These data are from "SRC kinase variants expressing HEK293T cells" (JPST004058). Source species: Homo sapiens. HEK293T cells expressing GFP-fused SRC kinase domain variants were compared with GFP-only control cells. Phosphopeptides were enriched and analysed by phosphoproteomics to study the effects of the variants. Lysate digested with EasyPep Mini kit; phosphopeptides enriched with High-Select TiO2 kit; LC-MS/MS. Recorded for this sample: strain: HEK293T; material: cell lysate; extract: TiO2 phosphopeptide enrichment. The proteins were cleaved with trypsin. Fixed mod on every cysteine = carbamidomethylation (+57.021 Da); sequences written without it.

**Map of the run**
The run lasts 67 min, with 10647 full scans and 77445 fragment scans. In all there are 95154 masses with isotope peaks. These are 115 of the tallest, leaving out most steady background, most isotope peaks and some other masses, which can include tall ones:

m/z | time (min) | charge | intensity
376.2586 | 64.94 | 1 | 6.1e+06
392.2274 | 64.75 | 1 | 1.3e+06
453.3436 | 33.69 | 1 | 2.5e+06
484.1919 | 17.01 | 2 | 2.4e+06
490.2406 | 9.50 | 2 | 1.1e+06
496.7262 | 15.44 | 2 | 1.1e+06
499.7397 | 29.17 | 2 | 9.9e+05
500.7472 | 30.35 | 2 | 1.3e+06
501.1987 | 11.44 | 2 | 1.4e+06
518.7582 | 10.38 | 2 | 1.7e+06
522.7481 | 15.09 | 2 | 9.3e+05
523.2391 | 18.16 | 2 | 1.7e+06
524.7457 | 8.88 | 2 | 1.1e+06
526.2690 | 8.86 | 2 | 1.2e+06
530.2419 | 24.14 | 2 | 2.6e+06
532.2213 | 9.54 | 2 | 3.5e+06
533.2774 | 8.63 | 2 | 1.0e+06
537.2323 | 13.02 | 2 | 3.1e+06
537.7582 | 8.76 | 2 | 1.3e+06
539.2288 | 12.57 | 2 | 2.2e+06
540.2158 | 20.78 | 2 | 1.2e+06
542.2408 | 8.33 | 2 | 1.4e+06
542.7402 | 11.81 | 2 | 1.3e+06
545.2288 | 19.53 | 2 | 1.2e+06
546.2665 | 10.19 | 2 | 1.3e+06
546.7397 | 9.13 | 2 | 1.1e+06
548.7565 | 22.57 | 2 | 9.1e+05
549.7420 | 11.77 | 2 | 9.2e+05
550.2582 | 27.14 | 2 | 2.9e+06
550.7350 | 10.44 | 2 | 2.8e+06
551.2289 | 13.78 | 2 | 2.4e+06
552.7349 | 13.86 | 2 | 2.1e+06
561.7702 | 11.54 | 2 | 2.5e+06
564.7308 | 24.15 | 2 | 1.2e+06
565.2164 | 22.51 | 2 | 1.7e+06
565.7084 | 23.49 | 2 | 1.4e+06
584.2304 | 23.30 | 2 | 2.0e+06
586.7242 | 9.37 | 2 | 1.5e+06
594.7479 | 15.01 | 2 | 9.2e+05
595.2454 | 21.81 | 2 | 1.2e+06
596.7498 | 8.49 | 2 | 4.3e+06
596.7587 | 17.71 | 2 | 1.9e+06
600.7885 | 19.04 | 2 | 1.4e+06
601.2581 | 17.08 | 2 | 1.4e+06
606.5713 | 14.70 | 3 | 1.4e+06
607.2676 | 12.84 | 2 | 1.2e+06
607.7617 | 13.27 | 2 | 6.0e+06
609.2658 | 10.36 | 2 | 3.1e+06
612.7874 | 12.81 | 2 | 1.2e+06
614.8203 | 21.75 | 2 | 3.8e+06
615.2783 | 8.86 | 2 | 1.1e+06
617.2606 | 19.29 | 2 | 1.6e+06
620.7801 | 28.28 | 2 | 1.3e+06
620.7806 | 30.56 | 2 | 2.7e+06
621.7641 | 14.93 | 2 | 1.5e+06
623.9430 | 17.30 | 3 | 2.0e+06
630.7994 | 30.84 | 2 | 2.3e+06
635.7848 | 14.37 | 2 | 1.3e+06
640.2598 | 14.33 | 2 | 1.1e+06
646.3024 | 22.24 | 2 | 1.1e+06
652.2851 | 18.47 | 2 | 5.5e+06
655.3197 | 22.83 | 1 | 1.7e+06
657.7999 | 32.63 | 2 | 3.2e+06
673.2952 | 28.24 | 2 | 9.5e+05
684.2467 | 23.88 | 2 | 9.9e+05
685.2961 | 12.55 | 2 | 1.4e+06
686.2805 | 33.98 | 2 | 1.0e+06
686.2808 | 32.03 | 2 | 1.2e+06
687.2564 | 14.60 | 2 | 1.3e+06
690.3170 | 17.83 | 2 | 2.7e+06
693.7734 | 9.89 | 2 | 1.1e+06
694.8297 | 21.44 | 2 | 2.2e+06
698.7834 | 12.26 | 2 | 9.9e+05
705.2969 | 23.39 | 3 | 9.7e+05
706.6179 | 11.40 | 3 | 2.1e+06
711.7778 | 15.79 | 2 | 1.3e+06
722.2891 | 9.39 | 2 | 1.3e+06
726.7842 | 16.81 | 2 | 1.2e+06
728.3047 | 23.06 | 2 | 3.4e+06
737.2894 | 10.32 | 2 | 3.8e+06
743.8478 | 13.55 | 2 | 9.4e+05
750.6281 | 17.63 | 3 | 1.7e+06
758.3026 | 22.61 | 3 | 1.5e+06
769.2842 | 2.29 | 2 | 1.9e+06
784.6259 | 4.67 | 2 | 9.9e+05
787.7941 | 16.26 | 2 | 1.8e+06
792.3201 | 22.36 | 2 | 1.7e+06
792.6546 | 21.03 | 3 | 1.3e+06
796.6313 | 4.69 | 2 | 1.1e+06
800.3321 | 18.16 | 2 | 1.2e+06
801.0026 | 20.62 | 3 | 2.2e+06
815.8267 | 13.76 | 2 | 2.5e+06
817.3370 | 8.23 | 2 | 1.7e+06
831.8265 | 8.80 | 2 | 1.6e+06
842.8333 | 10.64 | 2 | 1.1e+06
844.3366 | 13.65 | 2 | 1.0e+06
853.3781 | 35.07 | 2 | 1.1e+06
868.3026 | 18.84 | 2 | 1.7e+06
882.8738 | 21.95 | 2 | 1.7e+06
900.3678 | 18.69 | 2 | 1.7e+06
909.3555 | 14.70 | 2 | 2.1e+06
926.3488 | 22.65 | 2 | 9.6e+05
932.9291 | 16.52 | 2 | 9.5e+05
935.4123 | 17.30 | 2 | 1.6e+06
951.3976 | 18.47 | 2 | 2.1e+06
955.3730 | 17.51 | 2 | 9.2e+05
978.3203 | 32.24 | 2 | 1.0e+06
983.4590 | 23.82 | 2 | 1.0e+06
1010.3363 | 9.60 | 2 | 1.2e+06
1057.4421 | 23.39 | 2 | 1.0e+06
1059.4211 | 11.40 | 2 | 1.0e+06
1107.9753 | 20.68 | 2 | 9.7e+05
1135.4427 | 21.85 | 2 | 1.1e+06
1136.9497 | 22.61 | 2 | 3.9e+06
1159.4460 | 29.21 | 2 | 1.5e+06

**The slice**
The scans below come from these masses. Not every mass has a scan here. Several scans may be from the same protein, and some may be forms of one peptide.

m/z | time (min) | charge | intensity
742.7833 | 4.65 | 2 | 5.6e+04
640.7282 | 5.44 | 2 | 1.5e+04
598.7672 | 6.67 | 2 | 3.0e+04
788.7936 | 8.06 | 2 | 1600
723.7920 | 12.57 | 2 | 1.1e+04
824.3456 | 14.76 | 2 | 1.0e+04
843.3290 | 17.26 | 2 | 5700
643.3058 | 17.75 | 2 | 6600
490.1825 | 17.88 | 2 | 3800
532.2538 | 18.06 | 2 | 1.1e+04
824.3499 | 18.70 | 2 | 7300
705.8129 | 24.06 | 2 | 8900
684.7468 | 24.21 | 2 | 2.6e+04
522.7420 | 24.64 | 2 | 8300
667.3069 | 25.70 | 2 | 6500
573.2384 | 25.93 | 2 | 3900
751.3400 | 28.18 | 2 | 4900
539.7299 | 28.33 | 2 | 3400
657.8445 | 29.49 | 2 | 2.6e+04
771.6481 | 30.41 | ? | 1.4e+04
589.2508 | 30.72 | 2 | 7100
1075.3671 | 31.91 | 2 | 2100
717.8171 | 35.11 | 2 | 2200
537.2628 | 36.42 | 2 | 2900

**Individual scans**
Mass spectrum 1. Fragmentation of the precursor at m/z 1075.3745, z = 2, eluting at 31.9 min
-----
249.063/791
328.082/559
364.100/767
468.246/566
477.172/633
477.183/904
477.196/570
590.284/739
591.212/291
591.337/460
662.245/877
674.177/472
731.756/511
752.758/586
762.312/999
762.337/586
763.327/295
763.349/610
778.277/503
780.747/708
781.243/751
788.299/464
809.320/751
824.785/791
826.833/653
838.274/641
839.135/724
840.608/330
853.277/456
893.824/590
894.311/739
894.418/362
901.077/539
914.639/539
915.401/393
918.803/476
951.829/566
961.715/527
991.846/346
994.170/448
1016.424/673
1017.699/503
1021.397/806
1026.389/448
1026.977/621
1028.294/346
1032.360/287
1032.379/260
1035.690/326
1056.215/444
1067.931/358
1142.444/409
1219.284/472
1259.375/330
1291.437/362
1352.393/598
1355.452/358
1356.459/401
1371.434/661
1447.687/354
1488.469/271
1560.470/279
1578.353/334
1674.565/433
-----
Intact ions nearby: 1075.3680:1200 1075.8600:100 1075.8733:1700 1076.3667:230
Interpretation: MESEGGADDS(ph)AEEGDLLDDD
Chance of being right: 90%
Identified fragments: 762.312 [y7], 477.183 [y4], 662.245 [b7], 364.100 [y3], 477.172 [b4], 1026.389 [p-H3PO4++], 1356.459 [y12-H2O isotope], 1355.452 [y12-H2O], 1259.375 [b12], 591.212 [b6], 1032.360 [b11-H3PO4], 1560.470 [b15], 1488.469 [y13]

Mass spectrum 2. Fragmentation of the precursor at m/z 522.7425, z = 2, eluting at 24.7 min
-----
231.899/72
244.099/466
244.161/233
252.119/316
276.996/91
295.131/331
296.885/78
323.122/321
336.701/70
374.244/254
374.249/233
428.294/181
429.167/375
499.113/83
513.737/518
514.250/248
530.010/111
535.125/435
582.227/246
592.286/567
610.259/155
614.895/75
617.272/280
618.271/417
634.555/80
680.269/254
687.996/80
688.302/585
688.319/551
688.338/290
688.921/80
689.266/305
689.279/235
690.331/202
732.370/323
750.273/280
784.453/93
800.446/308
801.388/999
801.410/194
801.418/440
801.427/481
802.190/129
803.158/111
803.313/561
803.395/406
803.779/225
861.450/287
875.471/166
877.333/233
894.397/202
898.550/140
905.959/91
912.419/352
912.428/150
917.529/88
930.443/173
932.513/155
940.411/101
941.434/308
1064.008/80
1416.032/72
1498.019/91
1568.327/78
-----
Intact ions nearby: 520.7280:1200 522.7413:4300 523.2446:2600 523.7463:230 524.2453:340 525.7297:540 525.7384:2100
Interpretation: NEIAY(ph)LNK
Chance of being right: 99%
Identified fragments: 801.388 [y6], 688.302 [y5], 513.737 [p-H2O++], 912.419 [y7-H2O], 617.272 [y4], 374.244 [y3], 930.443 [y7]

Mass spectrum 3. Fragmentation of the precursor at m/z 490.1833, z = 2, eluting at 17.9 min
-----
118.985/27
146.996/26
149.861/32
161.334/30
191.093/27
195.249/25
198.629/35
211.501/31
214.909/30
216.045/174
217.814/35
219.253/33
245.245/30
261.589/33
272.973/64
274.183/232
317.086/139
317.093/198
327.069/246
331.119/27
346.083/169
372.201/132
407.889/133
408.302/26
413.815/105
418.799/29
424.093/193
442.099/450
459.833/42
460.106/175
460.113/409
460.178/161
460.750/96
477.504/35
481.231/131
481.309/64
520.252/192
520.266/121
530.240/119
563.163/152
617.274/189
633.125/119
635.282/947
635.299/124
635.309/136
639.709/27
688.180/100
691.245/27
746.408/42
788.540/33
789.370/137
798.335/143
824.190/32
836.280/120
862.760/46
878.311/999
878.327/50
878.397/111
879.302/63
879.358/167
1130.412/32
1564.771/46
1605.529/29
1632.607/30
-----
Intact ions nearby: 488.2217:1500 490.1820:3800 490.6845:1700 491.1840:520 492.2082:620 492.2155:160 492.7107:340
Interpretation: TY(ph)DMDVR
Chance of being right: 98%
Identified fragments: 878.311 [y6], 635.282 [y5], 442.099 [b3-H2O], 460.113 [b3], 327.069 [b2-H2O], 274.183 [y2], 520.252 [y4], 617.274 [y5-H2O], 317.086 [a2], 688.180 [b5-H2O]

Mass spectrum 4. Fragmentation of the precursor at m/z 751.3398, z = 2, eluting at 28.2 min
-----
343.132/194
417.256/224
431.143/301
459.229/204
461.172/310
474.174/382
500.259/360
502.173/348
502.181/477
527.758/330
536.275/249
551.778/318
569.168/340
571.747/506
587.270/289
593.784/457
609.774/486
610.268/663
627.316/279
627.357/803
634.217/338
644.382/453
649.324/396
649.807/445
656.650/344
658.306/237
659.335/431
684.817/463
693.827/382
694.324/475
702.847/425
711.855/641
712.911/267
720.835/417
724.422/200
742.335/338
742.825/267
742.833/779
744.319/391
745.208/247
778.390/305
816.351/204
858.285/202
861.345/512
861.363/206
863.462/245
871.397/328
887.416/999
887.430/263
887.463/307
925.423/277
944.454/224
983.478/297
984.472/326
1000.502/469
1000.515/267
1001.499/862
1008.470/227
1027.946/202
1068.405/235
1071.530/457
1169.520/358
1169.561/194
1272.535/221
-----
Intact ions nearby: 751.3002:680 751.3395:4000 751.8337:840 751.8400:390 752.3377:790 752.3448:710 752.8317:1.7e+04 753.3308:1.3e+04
Interpretation: DAEDALY(ph)NLNRK
Chance of being right: 99%
Identified fragments: 887.416 [y6], 627.357 [y5-NH3], 502.181 [b5], 694.324 [y11++ isotope], 1000.502 [y7], 684.817 [y11-H2O++], 593.784 [y9++], 1071.530 [y8], 644.382 [y5], 693.827 [y11++], 1169.520 [y9-NH3], 742.335 [p-H2O++], 527.758 [y8-NH3++], 431.143 [b4], 983.478 [y7-NH3], 742.825 [p-NH3++], 536.275 [y8++], 658.306 [y10++], 1068.405 [b9-NH3], 417.256 [y3], 858.285 [b7]

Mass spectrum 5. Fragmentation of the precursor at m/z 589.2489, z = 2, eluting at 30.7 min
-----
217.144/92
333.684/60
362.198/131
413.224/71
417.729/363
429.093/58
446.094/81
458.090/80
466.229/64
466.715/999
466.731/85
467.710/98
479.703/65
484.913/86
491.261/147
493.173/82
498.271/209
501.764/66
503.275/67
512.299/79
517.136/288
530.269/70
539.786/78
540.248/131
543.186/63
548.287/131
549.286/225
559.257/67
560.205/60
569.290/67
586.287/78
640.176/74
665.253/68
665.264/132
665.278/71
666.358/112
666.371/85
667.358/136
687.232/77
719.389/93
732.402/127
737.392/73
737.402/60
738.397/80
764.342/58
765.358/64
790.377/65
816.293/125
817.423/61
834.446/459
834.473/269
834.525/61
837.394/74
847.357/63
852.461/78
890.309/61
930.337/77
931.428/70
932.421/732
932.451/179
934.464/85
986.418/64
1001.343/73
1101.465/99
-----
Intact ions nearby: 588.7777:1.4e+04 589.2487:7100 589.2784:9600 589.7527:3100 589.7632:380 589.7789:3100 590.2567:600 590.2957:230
Interpretation: SDY(ph)AIWNTK
Chance of being right: 85%
Identified fragments: 517.136 [b4], 548.287 [y4], 362.198 [y3], 732.402 [y6], 816.293 [b6], 446.094 [b3], 930.337 [b7], 530.269 [y4-H2O], 479.703 [y7-NH3++]

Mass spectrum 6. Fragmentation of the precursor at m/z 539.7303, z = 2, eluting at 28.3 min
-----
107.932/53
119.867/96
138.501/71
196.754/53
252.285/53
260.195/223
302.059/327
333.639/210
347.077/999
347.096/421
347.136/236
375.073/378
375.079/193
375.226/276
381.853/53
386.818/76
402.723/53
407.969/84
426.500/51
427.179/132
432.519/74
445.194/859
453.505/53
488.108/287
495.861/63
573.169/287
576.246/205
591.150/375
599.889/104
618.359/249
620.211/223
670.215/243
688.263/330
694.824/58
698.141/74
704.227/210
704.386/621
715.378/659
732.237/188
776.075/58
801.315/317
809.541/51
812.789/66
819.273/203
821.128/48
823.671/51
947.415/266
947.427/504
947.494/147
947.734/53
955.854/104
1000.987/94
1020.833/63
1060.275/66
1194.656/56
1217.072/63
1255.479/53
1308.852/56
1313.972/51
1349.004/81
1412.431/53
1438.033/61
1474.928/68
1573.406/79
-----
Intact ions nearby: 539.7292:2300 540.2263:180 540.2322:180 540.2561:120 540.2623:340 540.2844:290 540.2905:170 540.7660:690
Interpretation: MY(ph)SEIDIK
Chance of being right: 99%
Identified fragments: 347.077 [a2], 445.194 [internal SEID], 704.386 [y6], 591.150 [b4], 375.226 [y3], 947.415 [y7], 260.195 [y2], 704.227 [b5], 819.273 [b6], 375.079 [b2]

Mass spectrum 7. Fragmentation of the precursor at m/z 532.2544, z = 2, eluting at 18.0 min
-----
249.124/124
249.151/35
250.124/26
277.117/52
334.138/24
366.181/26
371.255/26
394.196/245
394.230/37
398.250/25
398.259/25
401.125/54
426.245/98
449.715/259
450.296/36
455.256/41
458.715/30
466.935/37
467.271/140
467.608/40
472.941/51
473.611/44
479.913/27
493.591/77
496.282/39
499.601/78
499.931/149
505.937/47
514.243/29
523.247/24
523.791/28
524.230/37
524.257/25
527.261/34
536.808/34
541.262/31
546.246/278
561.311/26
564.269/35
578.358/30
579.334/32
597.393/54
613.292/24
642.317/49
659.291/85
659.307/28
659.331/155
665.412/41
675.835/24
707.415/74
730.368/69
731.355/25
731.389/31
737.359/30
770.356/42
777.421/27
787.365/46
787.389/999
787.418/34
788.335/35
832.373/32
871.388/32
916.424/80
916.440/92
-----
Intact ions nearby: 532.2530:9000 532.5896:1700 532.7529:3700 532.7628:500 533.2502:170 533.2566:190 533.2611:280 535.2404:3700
Interpretation: FEGAIY(ph)RK
Chance of being right: 99%
Identified fragments: 787.389 [y6], 546.246 [y3], 449.715 [y7-H2O++], 394.196 [y6++], 659.331 [y4], 249.124 [a2], 916.424 [y7], 730.368 [y5], 277.117 [b2], 770.356 [y6-NH3], 458.715 [y7++], 523.247 [p-H2O++], 334.138 [b3]

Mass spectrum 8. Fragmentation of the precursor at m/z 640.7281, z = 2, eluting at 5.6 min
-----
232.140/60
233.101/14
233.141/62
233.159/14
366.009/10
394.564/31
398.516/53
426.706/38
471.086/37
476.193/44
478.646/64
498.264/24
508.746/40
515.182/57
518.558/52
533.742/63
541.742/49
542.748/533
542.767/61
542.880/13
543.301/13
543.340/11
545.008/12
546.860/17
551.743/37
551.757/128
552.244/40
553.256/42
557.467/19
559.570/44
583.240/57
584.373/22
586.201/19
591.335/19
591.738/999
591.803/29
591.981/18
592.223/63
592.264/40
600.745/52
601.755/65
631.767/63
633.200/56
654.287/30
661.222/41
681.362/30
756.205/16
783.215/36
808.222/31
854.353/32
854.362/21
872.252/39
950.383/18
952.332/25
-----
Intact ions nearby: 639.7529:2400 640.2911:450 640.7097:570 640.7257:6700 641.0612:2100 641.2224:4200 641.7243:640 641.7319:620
Interpretation: S(ph)YS(ph)REHEGR
Chance of being right: 45%
Could also be: SY(ph)S(ph)REHEGR - 35%; S(ph)Y(ph)SREHEGR - 10%
Positional isomers that this scan does not fully resolve.
Identified fragments, assuming the first: 591.738 [p-H3PO4++], 232.140 [y2], 426.706 [y7-H3PO4++], 783.215 [b5], 950.383 [y7]

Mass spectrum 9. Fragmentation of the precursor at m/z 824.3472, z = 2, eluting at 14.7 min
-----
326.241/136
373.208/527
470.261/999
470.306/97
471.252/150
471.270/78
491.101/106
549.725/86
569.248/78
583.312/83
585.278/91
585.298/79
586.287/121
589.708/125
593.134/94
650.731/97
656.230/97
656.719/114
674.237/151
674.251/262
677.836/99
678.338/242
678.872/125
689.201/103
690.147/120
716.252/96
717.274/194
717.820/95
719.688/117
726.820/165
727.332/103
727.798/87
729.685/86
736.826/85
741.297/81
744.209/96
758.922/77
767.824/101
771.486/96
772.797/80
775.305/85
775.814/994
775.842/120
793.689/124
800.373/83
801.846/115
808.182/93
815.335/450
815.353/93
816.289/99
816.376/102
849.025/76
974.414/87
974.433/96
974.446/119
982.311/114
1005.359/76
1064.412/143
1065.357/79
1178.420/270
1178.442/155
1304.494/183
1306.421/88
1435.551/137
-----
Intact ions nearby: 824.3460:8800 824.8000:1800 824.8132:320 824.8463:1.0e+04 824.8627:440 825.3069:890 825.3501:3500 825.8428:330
Interpretation: LTESY(ph)SSSQDPPEK
Chance of being right: 98%
Identified fragments: 470.261 [y4], 373.208 [y3], 815.335 [p-H2O++], 1178.420 [b10], 717.274 [y12++], 1304.494 [y11], 674.237 [b5], 974.446 [y9], 656.230 [b5-H2O], 585.278 [y5], 800.373 [y7]

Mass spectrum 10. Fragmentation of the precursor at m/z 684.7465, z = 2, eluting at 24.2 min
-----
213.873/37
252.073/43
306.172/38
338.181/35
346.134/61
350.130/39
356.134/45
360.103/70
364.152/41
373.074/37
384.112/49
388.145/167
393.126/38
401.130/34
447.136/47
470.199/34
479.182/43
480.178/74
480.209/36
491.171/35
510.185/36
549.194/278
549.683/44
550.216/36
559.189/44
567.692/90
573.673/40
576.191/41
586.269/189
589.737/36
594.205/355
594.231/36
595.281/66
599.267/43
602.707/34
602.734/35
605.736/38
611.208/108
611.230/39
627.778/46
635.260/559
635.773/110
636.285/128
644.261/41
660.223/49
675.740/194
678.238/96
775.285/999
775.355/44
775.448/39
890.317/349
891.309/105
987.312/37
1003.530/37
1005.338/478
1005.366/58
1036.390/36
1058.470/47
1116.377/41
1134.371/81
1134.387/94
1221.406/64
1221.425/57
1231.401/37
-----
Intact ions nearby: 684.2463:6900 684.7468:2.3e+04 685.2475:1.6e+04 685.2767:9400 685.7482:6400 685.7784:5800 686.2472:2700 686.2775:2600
Interpretation: FSEDDPEY(ph)MR
Chance of being right: 99%
Identified fragments: 775.285 [y5], 1005.338 [y7], 594.205 [b5], 890.317 [y6], 549.194 [y3], 675.740 [p-H2O++], 388.145 [y5++], 611.208 [y9++], 678.238 [y4], 1134.387 [y8], 567.692 [y8++], 360.103 [internal EDD], 1221.406 [y9], 346.134 [b3-H2O], 660.223 [y4-H2O], 447.136 [internal SEDD], 559.189 [y8-NH3++], 479.182 [b4], 576.191 [b5-H2O], 1116.377 [y8-H2O], 364.152 [b3], 987.312 [y7-H2O], 602.707 [y9-NH3++]

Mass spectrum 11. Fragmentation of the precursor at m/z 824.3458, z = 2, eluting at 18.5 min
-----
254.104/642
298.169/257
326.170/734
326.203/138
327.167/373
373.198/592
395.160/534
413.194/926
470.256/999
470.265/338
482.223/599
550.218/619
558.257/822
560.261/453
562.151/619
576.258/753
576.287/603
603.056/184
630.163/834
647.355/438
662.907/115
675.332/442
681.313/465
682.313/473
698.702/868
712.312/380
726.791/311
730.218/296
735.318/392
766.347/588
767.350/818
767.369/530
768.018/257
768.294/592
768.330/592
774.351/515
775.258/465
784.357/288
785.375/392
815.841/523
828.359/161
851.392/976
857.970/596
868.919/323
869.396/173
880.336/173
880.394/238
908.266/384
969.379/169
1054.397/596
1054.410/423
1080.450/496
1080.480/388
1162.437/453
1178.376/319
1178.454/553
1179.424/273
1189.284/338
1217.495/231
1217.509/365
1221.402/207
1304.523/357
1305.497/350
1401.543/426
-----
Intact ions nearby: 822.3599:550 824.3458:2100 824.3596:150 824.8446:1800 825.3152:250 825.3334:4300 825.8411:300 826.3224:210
Interpretation: LTESYSSS(ph)QDPPEK
Chance of being right: 65%
Could also be: LTESYSS(ph)SQDPPEK - 10%
Positional isomers that this scan does not fully resolve.
Identified fragments, assuming the first: 576.258 [b5-H2O], 326.170 [b3-H2O], 768.330 [b7], 1178.454 [b10], 815.841 [p-NH3++], 1080.450 [b10-H3PO4], 681.313 [b6], 560.261 [y10-H3PO4++], 1054.410 [y9], 1304.523 [y11], 470.265 [y4], 1217.495 [y10], 869.396 [y8-H3PO4], 880.336 [y7]

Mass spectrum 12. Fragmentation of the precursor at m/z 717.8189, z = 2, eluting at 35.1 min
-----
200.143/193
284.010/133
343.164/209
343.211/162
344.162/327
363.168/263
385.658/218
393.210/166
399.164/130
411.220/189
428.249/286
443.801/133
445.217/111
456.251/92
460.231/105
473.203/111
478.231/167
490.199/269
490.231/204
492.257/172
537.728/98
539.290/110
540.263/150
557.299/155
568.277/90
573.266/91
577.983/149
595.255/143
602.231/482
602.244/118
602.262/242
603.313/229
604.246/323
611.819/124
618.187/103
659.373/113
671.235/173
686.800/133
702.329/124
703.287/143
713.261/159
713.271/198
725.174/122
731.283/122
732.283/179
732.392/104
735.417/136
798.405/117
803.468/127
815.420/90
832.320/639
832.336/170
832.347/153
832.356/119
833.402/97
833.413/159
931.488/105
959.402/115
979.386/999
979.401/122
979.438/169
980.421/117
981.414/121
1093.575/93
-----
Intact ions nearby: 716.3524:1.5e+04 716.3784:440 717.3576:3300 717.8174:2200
Interpretation: IDNIFTEPY(ph)SR
Chance of being right: 99%
Identified fragments: 979.386 [y7], 832.320 [y6], 602.231 [y4], 428.249 [a4], 490.199 [y7++], 603.313 [b5], 343.164 [b3], 490.231 [internal DNIF], 713.261 [y5-H2O], 595.255 [y9-NH3++], 731.283 [y5], 537.728 [y8-H2O++], 833.402 [b7], 456.251 [b4]

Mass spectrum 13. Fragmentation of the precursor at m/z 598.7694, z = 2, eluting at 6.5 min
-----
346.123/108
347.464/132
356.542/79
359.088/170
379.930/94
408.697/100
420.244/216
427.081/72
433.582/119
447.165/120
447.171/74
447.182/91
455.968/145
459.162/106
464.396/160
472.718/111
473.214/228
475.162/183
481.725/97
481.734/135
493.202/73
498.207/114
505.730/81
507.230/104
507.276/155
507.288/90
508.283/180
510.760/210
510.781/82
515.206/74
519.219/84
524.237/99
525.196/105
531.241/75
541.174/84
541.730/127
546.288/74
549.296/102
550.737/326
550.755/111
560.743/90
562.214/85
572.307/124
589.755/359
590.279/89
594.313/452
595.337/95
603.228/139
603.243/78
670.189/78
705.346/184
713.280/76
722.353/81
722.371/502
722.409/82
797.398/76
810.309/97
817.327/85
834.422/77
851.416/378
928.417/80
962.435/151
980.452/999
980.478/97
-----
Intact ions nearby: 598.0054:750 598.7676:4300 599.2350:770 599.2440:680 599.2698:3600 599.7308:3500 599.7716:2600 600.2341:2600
Interpretation: SEEEQSSSSVK
Chance of being right: 99%
Identified fragments: 980.452 [y9], 722.371 [y7], 594.313 [y6], 851.416 [y8], 589.755 [p-H2O++], 420.244 [y4], 705.346 [y7-NH3], 475.162 [b4], 507.276 [y5], 962.435 [y9-H2O], 603.228 [b5], 346.123 [b3], 481.725 [y9-H2O++], 447.171 [a4]

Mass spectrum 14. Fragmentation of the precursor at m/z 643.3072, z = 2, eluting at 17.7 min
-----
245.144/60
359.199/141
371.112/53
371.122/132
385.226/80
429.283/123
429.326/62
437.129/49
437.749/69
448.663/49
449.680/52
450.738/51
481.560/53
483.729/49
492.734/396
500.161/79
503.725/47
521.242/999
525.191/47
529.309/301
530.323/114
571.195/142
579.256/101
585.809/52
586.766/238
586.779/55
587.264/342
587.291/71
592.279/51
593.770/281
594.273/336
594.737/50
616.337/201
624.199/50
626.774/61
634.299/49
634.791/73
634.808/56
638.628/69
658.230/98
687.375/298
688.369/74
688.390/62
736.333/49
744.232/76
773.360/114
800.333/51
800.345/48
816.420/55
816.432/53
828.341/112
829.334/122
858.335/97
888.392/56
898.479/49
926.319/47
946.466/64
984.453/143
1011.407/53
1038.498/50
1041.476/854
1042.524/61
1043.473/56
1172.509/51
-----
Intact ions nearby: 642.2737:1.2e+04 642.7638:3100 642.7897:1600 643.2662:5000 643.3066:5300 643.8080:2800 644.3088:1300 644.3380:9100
Interpretation: IMGPNY(ph)TPGKK
Chance of being right: 99%
Identified fragments: 521.242 [y9++], 1041.476 [y9], 492.734 [y8++], 587.264 [y10++ isotope], 586.766 [y10++], 984.453 [y8], 429.283 [y4], 773.360 [y6], 530.323 [y5], 634.791 [p-NH3++], 1011.407 [b9], 1172.509 [y10], 483.729 [y8-H2O++], 634.299 [p-H2O++]

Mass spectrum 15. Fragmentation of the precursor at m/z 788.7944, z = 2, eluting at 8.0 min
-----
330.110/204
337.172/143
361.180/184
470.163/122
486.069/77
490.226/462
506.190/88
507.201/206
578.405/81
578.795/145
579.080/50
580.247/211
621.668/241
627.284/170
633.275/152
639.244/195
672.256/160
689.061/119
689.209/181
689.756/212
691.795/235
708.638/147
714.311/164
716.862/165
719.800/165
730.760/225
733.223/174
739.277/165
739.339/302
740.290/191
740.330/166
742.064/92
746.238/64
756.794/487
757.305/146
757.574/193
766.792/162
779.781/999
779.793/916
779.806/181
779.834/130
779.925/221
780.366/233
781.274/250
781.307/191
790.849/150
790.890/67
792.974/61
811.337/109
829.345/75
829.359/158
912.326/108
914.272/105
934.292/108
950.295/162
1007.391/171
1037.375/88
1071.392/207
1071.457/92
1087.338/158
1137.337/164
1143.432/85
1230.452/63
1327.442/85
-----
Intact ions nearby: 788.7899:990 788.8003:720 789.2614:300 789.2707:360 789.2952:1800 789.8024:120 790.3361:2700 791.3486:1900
Interpretation: EAM(ox)SAY(ph)NSHEEGR
Chance of being right: 90%
Identified fragments: 779.781 [p-H2O++], 756.794 [p-CH4SO++], 490.226 [y4], 1071.392 [y8], 330.110 [b3-H2O], 361.180 [y3], 627.284 [y5], 714.311 [y6], 950.295 [b8], 1087.338 [b9], 811.337 [y7-NH3], 506.190 [b5], 1327.442 [b11-H2O]

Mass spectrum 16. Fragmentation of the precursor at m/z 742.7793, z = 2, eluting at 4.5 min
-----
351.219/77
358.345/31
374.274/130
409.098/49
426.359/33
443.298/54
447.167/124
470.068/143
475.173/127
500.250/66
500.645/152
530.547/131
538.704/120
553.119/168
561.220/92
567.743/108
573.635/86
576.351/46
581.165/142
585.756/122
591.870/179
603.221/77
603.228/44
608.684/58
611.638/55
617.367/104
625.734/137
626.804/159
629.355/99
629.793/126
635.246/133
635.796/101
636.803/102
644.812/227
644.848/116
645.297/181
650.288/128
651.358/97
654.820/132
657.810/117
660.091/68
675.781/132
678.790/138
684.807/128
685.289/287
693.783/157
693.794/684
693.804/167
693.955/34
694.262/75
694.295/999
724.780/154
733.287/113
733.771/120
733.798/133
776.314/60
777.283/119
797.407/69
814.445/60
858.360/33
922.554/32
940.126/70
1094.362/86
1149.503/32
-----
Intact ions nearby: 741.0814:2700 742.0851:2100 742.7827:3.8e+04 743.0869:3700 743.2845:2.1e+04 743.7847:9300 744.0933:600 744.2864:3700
Interpretation: SEEEQS(ph)SSS(ph)VKK
Chance of being right: 70%
Could also be: SEEEQS(ph)S(ph)SSVKK - 10%; SEEEQSS(ph)SS(ph)VKK - 10%; SEEEQS(ph)SS(ph)SVKK - 5%
Positional isomers that this scan does not fully resolve.
Identified fragments, assuming the first: 693.794 [p-H3PO4++], 625.734 [y10-H2O++], 374.274 [y3], 650.288 [y11-H3PO4++], 475.173 [b4], 585.756 [y10-H3PO4++], 733.771 [p-H2O++], 617.367 [y6-H3PO4], 561.220 [y9-H2O++], 443.298 [y4-H3PO4], 603.228 [b5]

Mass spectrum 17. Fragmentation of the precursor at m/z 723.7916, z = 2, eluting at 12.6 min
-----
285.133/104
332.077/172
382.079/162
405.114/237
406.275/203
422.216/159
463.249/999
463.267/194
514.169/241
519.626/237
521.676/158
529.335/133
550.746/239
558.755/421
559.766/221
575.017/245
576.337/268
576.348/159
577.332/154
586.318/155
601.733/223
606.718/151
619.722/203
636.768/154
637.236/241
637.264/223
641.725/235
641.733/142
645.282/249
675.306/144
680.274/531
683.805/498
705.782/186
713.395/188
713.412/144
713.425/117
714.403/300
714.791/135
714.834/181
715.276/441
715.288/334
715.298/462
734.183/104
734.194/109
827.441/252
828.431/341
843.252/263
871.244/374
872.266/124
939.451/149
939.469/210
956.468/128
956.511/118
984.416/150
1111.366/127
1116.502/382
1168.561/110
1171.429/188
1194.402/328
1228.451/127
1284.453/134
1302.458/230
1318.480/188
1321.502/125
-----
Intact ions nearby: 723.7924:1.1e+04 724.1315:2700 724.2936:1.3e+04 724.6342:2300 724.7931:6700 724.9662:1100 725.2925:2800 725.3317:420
Interpretation: SY(ph)CENHLGSTAK
Chance of being right: 90%
Could also be: S(ph)YCENHLGSTAK - 5%
Positional isomers that this scan does not fully resolve.
Identified fragments, assuming the first: 463.249 [y5], 680.274 [y11++], 715.276 [p-NH3++], 558.755 [y10++], 1116.502 [y10], 871.244 [b6], 576.337 [y6], 843.252 [a6], 827.441 [y8], 713.395 [y7], 422.216 [internal NHLG], 939.451 [y9-NH3], 641.733 [b11-H2O++], 714.791 [p-H2O++], 956.468 [y9], 1111.366 [b9-NH3], 734.183 [b5]

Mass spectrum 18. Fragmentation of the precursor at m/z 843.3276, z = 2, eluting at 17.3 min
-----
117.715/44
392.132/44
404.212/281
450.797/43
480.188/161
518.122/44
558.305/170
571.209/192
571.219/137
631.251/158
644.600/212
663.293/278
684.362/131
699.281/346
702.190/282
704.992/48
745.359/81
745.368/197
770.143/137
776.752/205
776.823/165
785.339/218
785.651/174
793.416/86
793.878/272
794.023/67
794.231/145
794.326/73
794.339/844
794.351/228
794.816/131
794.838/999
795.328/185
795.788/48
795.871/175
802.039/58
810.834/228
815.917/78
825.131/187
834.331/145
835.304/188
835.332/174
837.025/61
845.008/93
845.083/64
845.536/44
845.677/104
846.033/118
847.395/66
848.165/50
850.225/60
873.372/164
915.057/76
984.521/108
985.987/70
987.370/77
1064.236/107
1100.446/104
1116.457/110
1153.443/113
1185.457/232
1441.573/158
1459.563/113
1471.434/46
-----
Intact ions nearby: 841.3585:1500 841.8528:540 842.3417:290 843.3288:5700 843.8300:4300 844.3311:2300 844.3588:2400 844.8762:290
Interpretation: GRY(ph)EITAEDS(ph)QEK
Chance of being right: 85%
Identified fragments: 794.838 [p-H3PO4++ isotope], 794.339 [p-H3PO4++], 699.281 [b5], 404.212 [y3], 571.209 [y4], 1100.446 [y9], 987.370 [y8]

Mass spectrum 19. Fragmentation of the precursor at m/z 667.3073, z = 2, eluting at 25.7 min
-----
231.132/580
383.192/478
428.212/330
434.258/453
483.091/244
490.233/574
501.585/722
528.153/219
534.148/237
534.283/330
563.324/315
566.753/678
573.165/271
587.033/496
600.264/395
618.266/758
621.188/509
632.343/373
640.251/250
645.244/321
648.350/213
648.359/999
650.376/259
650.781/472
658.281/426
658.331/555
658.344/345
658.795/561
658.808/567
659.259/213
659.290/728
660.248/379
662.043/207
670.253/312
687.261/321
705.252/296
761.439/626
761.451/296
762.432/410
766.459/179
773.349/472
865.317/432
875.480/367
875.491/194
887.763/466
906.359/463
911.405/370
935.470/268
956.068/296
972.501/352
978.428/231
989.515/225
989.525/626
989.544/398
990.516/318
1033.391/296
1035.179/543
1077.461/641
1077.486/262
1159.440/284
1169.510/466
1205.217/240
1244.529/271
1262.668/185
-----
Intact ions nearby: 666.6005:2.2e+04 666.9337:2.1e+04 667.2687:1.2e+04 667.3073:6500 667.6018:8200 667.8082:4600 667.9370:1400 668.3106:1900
Interpretation: TY(ph)NNLDVSVTK
Chance of being right: 65%
Could also be: T(ph)YNNLDVSVTK - 30%
Positional isomers that this scan does not fully resolve.
Identified fragments, assuming the first: 648.359 [y6], 761.439 [y7], 989.525 [y9], 231.132 [y2-NH3], 658.795 [p-NH3++], 434.258 [y4], 875.480 [y8], 972.501 [y9-NH3], 573.165 [b4]

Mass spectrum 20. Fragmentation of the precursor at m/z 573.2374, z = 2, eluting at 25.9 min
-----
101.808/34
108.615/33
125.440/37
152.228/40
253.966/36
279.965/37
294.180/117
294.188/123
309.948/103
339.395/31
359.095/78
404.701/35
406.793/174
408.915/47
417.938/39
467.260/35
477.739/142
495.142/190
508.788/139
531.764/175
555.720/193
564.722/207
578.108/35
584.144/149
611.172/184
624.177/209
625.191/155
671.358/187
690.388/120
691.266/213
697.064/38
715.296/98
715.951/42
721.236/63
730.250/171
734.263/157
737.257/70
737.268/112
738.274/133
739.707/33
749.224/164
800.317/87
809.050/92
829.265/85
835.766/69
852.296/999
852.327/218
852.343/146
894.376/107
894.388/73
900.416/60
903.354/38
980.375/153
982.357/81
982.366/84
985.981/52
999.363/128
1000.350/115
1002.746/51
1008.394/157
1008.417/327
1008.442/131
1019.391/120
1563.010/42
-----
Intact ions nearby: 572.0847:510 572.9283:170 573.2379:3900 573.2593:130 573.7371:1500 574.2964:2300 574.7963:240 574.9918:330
Interpretation: HNY(ph)ELDFK
Chance of being right: 99%
Identified fragments: 852.296 [b6], 1008.417 [y7], 624.177 [b4], 564.722 [p-NH3++], 495.142 [b3], 999.363 [b7], 294.180 [y2], 737.268 [b5], 894.376 [y6]

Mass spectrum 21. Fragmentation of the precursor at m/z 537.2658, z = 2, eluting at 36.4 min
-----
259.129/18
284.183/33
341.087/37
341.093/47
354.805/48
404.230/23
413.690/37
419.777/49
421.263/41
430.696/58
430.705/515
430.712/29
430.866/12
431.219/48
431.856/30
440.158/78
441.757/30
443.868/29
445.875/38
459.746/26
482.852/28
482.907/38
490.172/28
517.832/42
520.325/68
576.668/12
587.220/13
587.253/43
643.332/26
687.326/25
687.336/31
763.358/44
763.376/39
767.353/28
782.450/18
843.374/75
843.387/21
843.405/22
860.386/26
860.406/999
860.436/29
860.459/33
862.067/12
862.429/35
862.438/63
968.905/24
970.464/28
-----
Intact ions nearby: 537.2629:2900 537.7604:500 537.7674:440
Interpretation: NVPY(ph)VFVR
Chance of being right: 99%
Identified fragments: 860.406 [y6], 430.705 [y6++], 440.158 [internal VPY(ph)], 843.374 [y6-NH3], 520.325 [y4], 341.093 [internal PY(ph)], 763.358 [y5], 421.263 [y3], 490.172 [internal Y(ph)VF], 404.230 [y3-NH3]

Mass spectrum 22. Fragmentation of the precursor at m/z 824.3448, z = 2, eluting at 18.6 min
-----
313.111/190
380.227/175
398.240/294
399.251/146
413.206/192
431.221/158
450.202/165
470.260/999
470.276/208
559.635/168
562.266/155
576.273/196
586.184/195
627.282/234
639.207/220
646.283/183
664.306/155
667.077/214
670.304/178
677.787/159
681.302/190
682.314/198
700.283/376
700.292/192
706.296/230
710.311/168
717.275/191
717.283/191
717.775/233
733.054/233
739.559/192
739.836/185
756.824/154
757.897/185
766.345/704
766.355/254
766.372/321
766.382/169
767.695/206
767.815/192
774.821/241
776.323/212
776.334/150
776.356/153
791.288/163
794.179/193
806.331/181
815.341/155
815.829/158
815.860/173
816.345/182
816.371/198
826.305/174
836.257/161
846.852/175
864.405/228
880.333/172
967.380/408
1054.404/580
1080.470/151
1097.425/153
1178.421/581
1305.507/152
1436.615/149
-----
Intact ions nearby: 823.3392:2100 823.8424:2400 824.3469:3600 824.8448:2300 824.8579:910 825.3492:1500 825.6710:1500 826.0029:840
Same precursor as scan 9, but 4 min later. A modification may sit on another residue here, which would move the fragments between the two sites. The peaks in common include scan 9's b10, y4 and y12++.
Interpretation: LTESYSSS(ph)QDPPEK
Chance of being right: 90%
Could also be: LTESYSS(ph)SQDPPEK - 10%
Positional isomers that this scan does not fully resolve.
Identified fragments, assuming the first: 470.260 [y4], 1178.421 [b10], 1054.404 [y9], 967.380 [y8], 717.775 [y12++ isotope], 576.273 [b5-H2O], 413.206 [b4-H2O], 767.815 [y13++], 717.275 [y12++], 681.302 [b6], 880.333 [y7], 431.221 [b4], 815.829 [p-NH3++], 815.341 [p-H2O++], 1436.615 [y13-H3PO4]

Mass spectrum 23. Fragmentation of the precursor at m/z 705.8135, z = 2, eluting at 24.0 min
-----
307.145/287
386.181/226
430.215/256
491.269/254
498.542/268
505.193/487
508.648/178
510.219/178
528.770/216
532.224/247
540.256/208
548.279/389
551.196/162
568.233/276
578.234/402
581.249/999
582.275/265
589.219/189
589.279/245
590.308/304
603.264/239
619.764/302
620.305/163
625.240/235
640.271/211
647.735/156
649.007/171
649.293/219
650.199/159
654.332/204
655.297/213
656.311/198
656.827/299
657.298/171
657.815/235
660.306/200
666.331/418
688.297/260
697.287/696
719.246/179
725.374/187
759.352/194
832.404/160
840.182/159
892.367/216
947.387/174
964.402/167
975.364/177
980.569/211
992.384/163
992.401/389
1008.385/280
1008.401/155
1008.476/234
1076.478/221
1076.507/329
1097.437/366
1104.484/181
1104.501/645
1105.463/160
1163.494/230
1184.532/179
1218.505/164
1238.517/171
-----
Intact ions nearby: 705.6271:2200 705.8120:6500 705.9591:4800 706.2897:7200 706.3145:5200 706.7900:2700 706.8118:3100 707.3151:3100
Interpretation: YRVEY(ph)EALCK
Chance of being right: 99%
Identified fragments: 697.287 [p-NH3++], 548.279 [b4], 656.827 [p-H3PO4++], 307.145 [y2], 491.269 [y4], 1104.484 [b8], 975.364 [y7-NH3], 620.305 [y5], 992.384 [y7]

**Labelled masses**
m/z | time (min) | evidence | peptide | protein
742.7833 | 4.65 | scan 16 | SEEEQS(ph)SSS(ph)VKK (site uncertain) | HNRNPC
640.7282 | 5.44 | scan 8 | S(ph)YS(ph)REHEGR (site uncertain) | CLK3
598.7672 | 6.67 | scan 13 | SEEEQSSSSVK | HNRNPC
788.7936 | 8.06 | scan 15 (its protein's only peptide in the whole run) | EAM(ox)SAY(ph)NSHEEGR | AGL (rests on one peptide)
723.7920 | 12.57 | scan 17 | SY(ph)CENHLGSTAK (site uncertain) | ORC3
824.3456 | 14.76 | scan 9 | LTESY(ph)SSSQDPPEK | UBA1
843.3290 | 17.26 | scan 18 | GRY(ph)EITAEDS(ph)QEK | PHAX
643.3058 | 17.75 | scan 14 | IMGPNY(ph)TPGKK | EEF2
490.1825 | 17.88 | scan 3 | TY(ph)DMDVR | TUBGCP6
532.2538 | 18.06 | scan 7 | FEGAIY(ph)RK | GART
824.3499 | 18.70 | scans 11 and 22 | LTESYSSS(ph)QDPPEK (site uncertain) | UBA1
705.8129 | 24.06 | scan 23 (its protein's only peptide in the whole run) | YRVEY(ph)EALCK | IFT20 (rests on one peptide)
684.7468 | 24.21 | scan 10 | FSEDDPEY(ph)MR | ADD2
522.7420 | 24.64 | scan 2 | NEIAY(ph)LNK | TTK
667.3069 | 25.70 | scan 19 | TY(ph)NNLDVSVTK (site uncertain) | PRKAG1
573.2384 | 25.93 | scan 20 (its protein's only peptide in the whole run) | HNY(ph)ELDFK | PARP12 (rests on one peptide)
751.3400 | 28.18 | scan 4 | DAEDALY(ph)NLNRK | SRSF12
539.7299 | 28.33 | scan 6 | MY(ph)SEIDIK | EFTUD2
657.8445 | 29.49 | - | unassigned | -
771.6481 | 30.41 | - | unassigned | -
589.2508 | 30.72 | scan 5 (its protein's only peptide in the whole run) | SDY(ph)AIWNTK | FANCB (rests on one peptide)
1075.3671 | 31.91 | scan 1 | MESEGGADDS(ph)AEEGDLLDDD | HNRNPC
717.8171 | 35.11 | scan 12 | IDNIFTEPY(ph)SR | ZMYM4
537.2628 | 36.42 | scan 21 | NVPY(ph)VFVR | SNU13

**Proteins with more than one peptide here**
- Scans 1, 13 and 16: 3 peptides of Heterogeneous nuclear ribonucleoproteins C1/C2 (HNRNPC, P07910). These scans cover residues 233-244 and 251-270 of its 306 residues.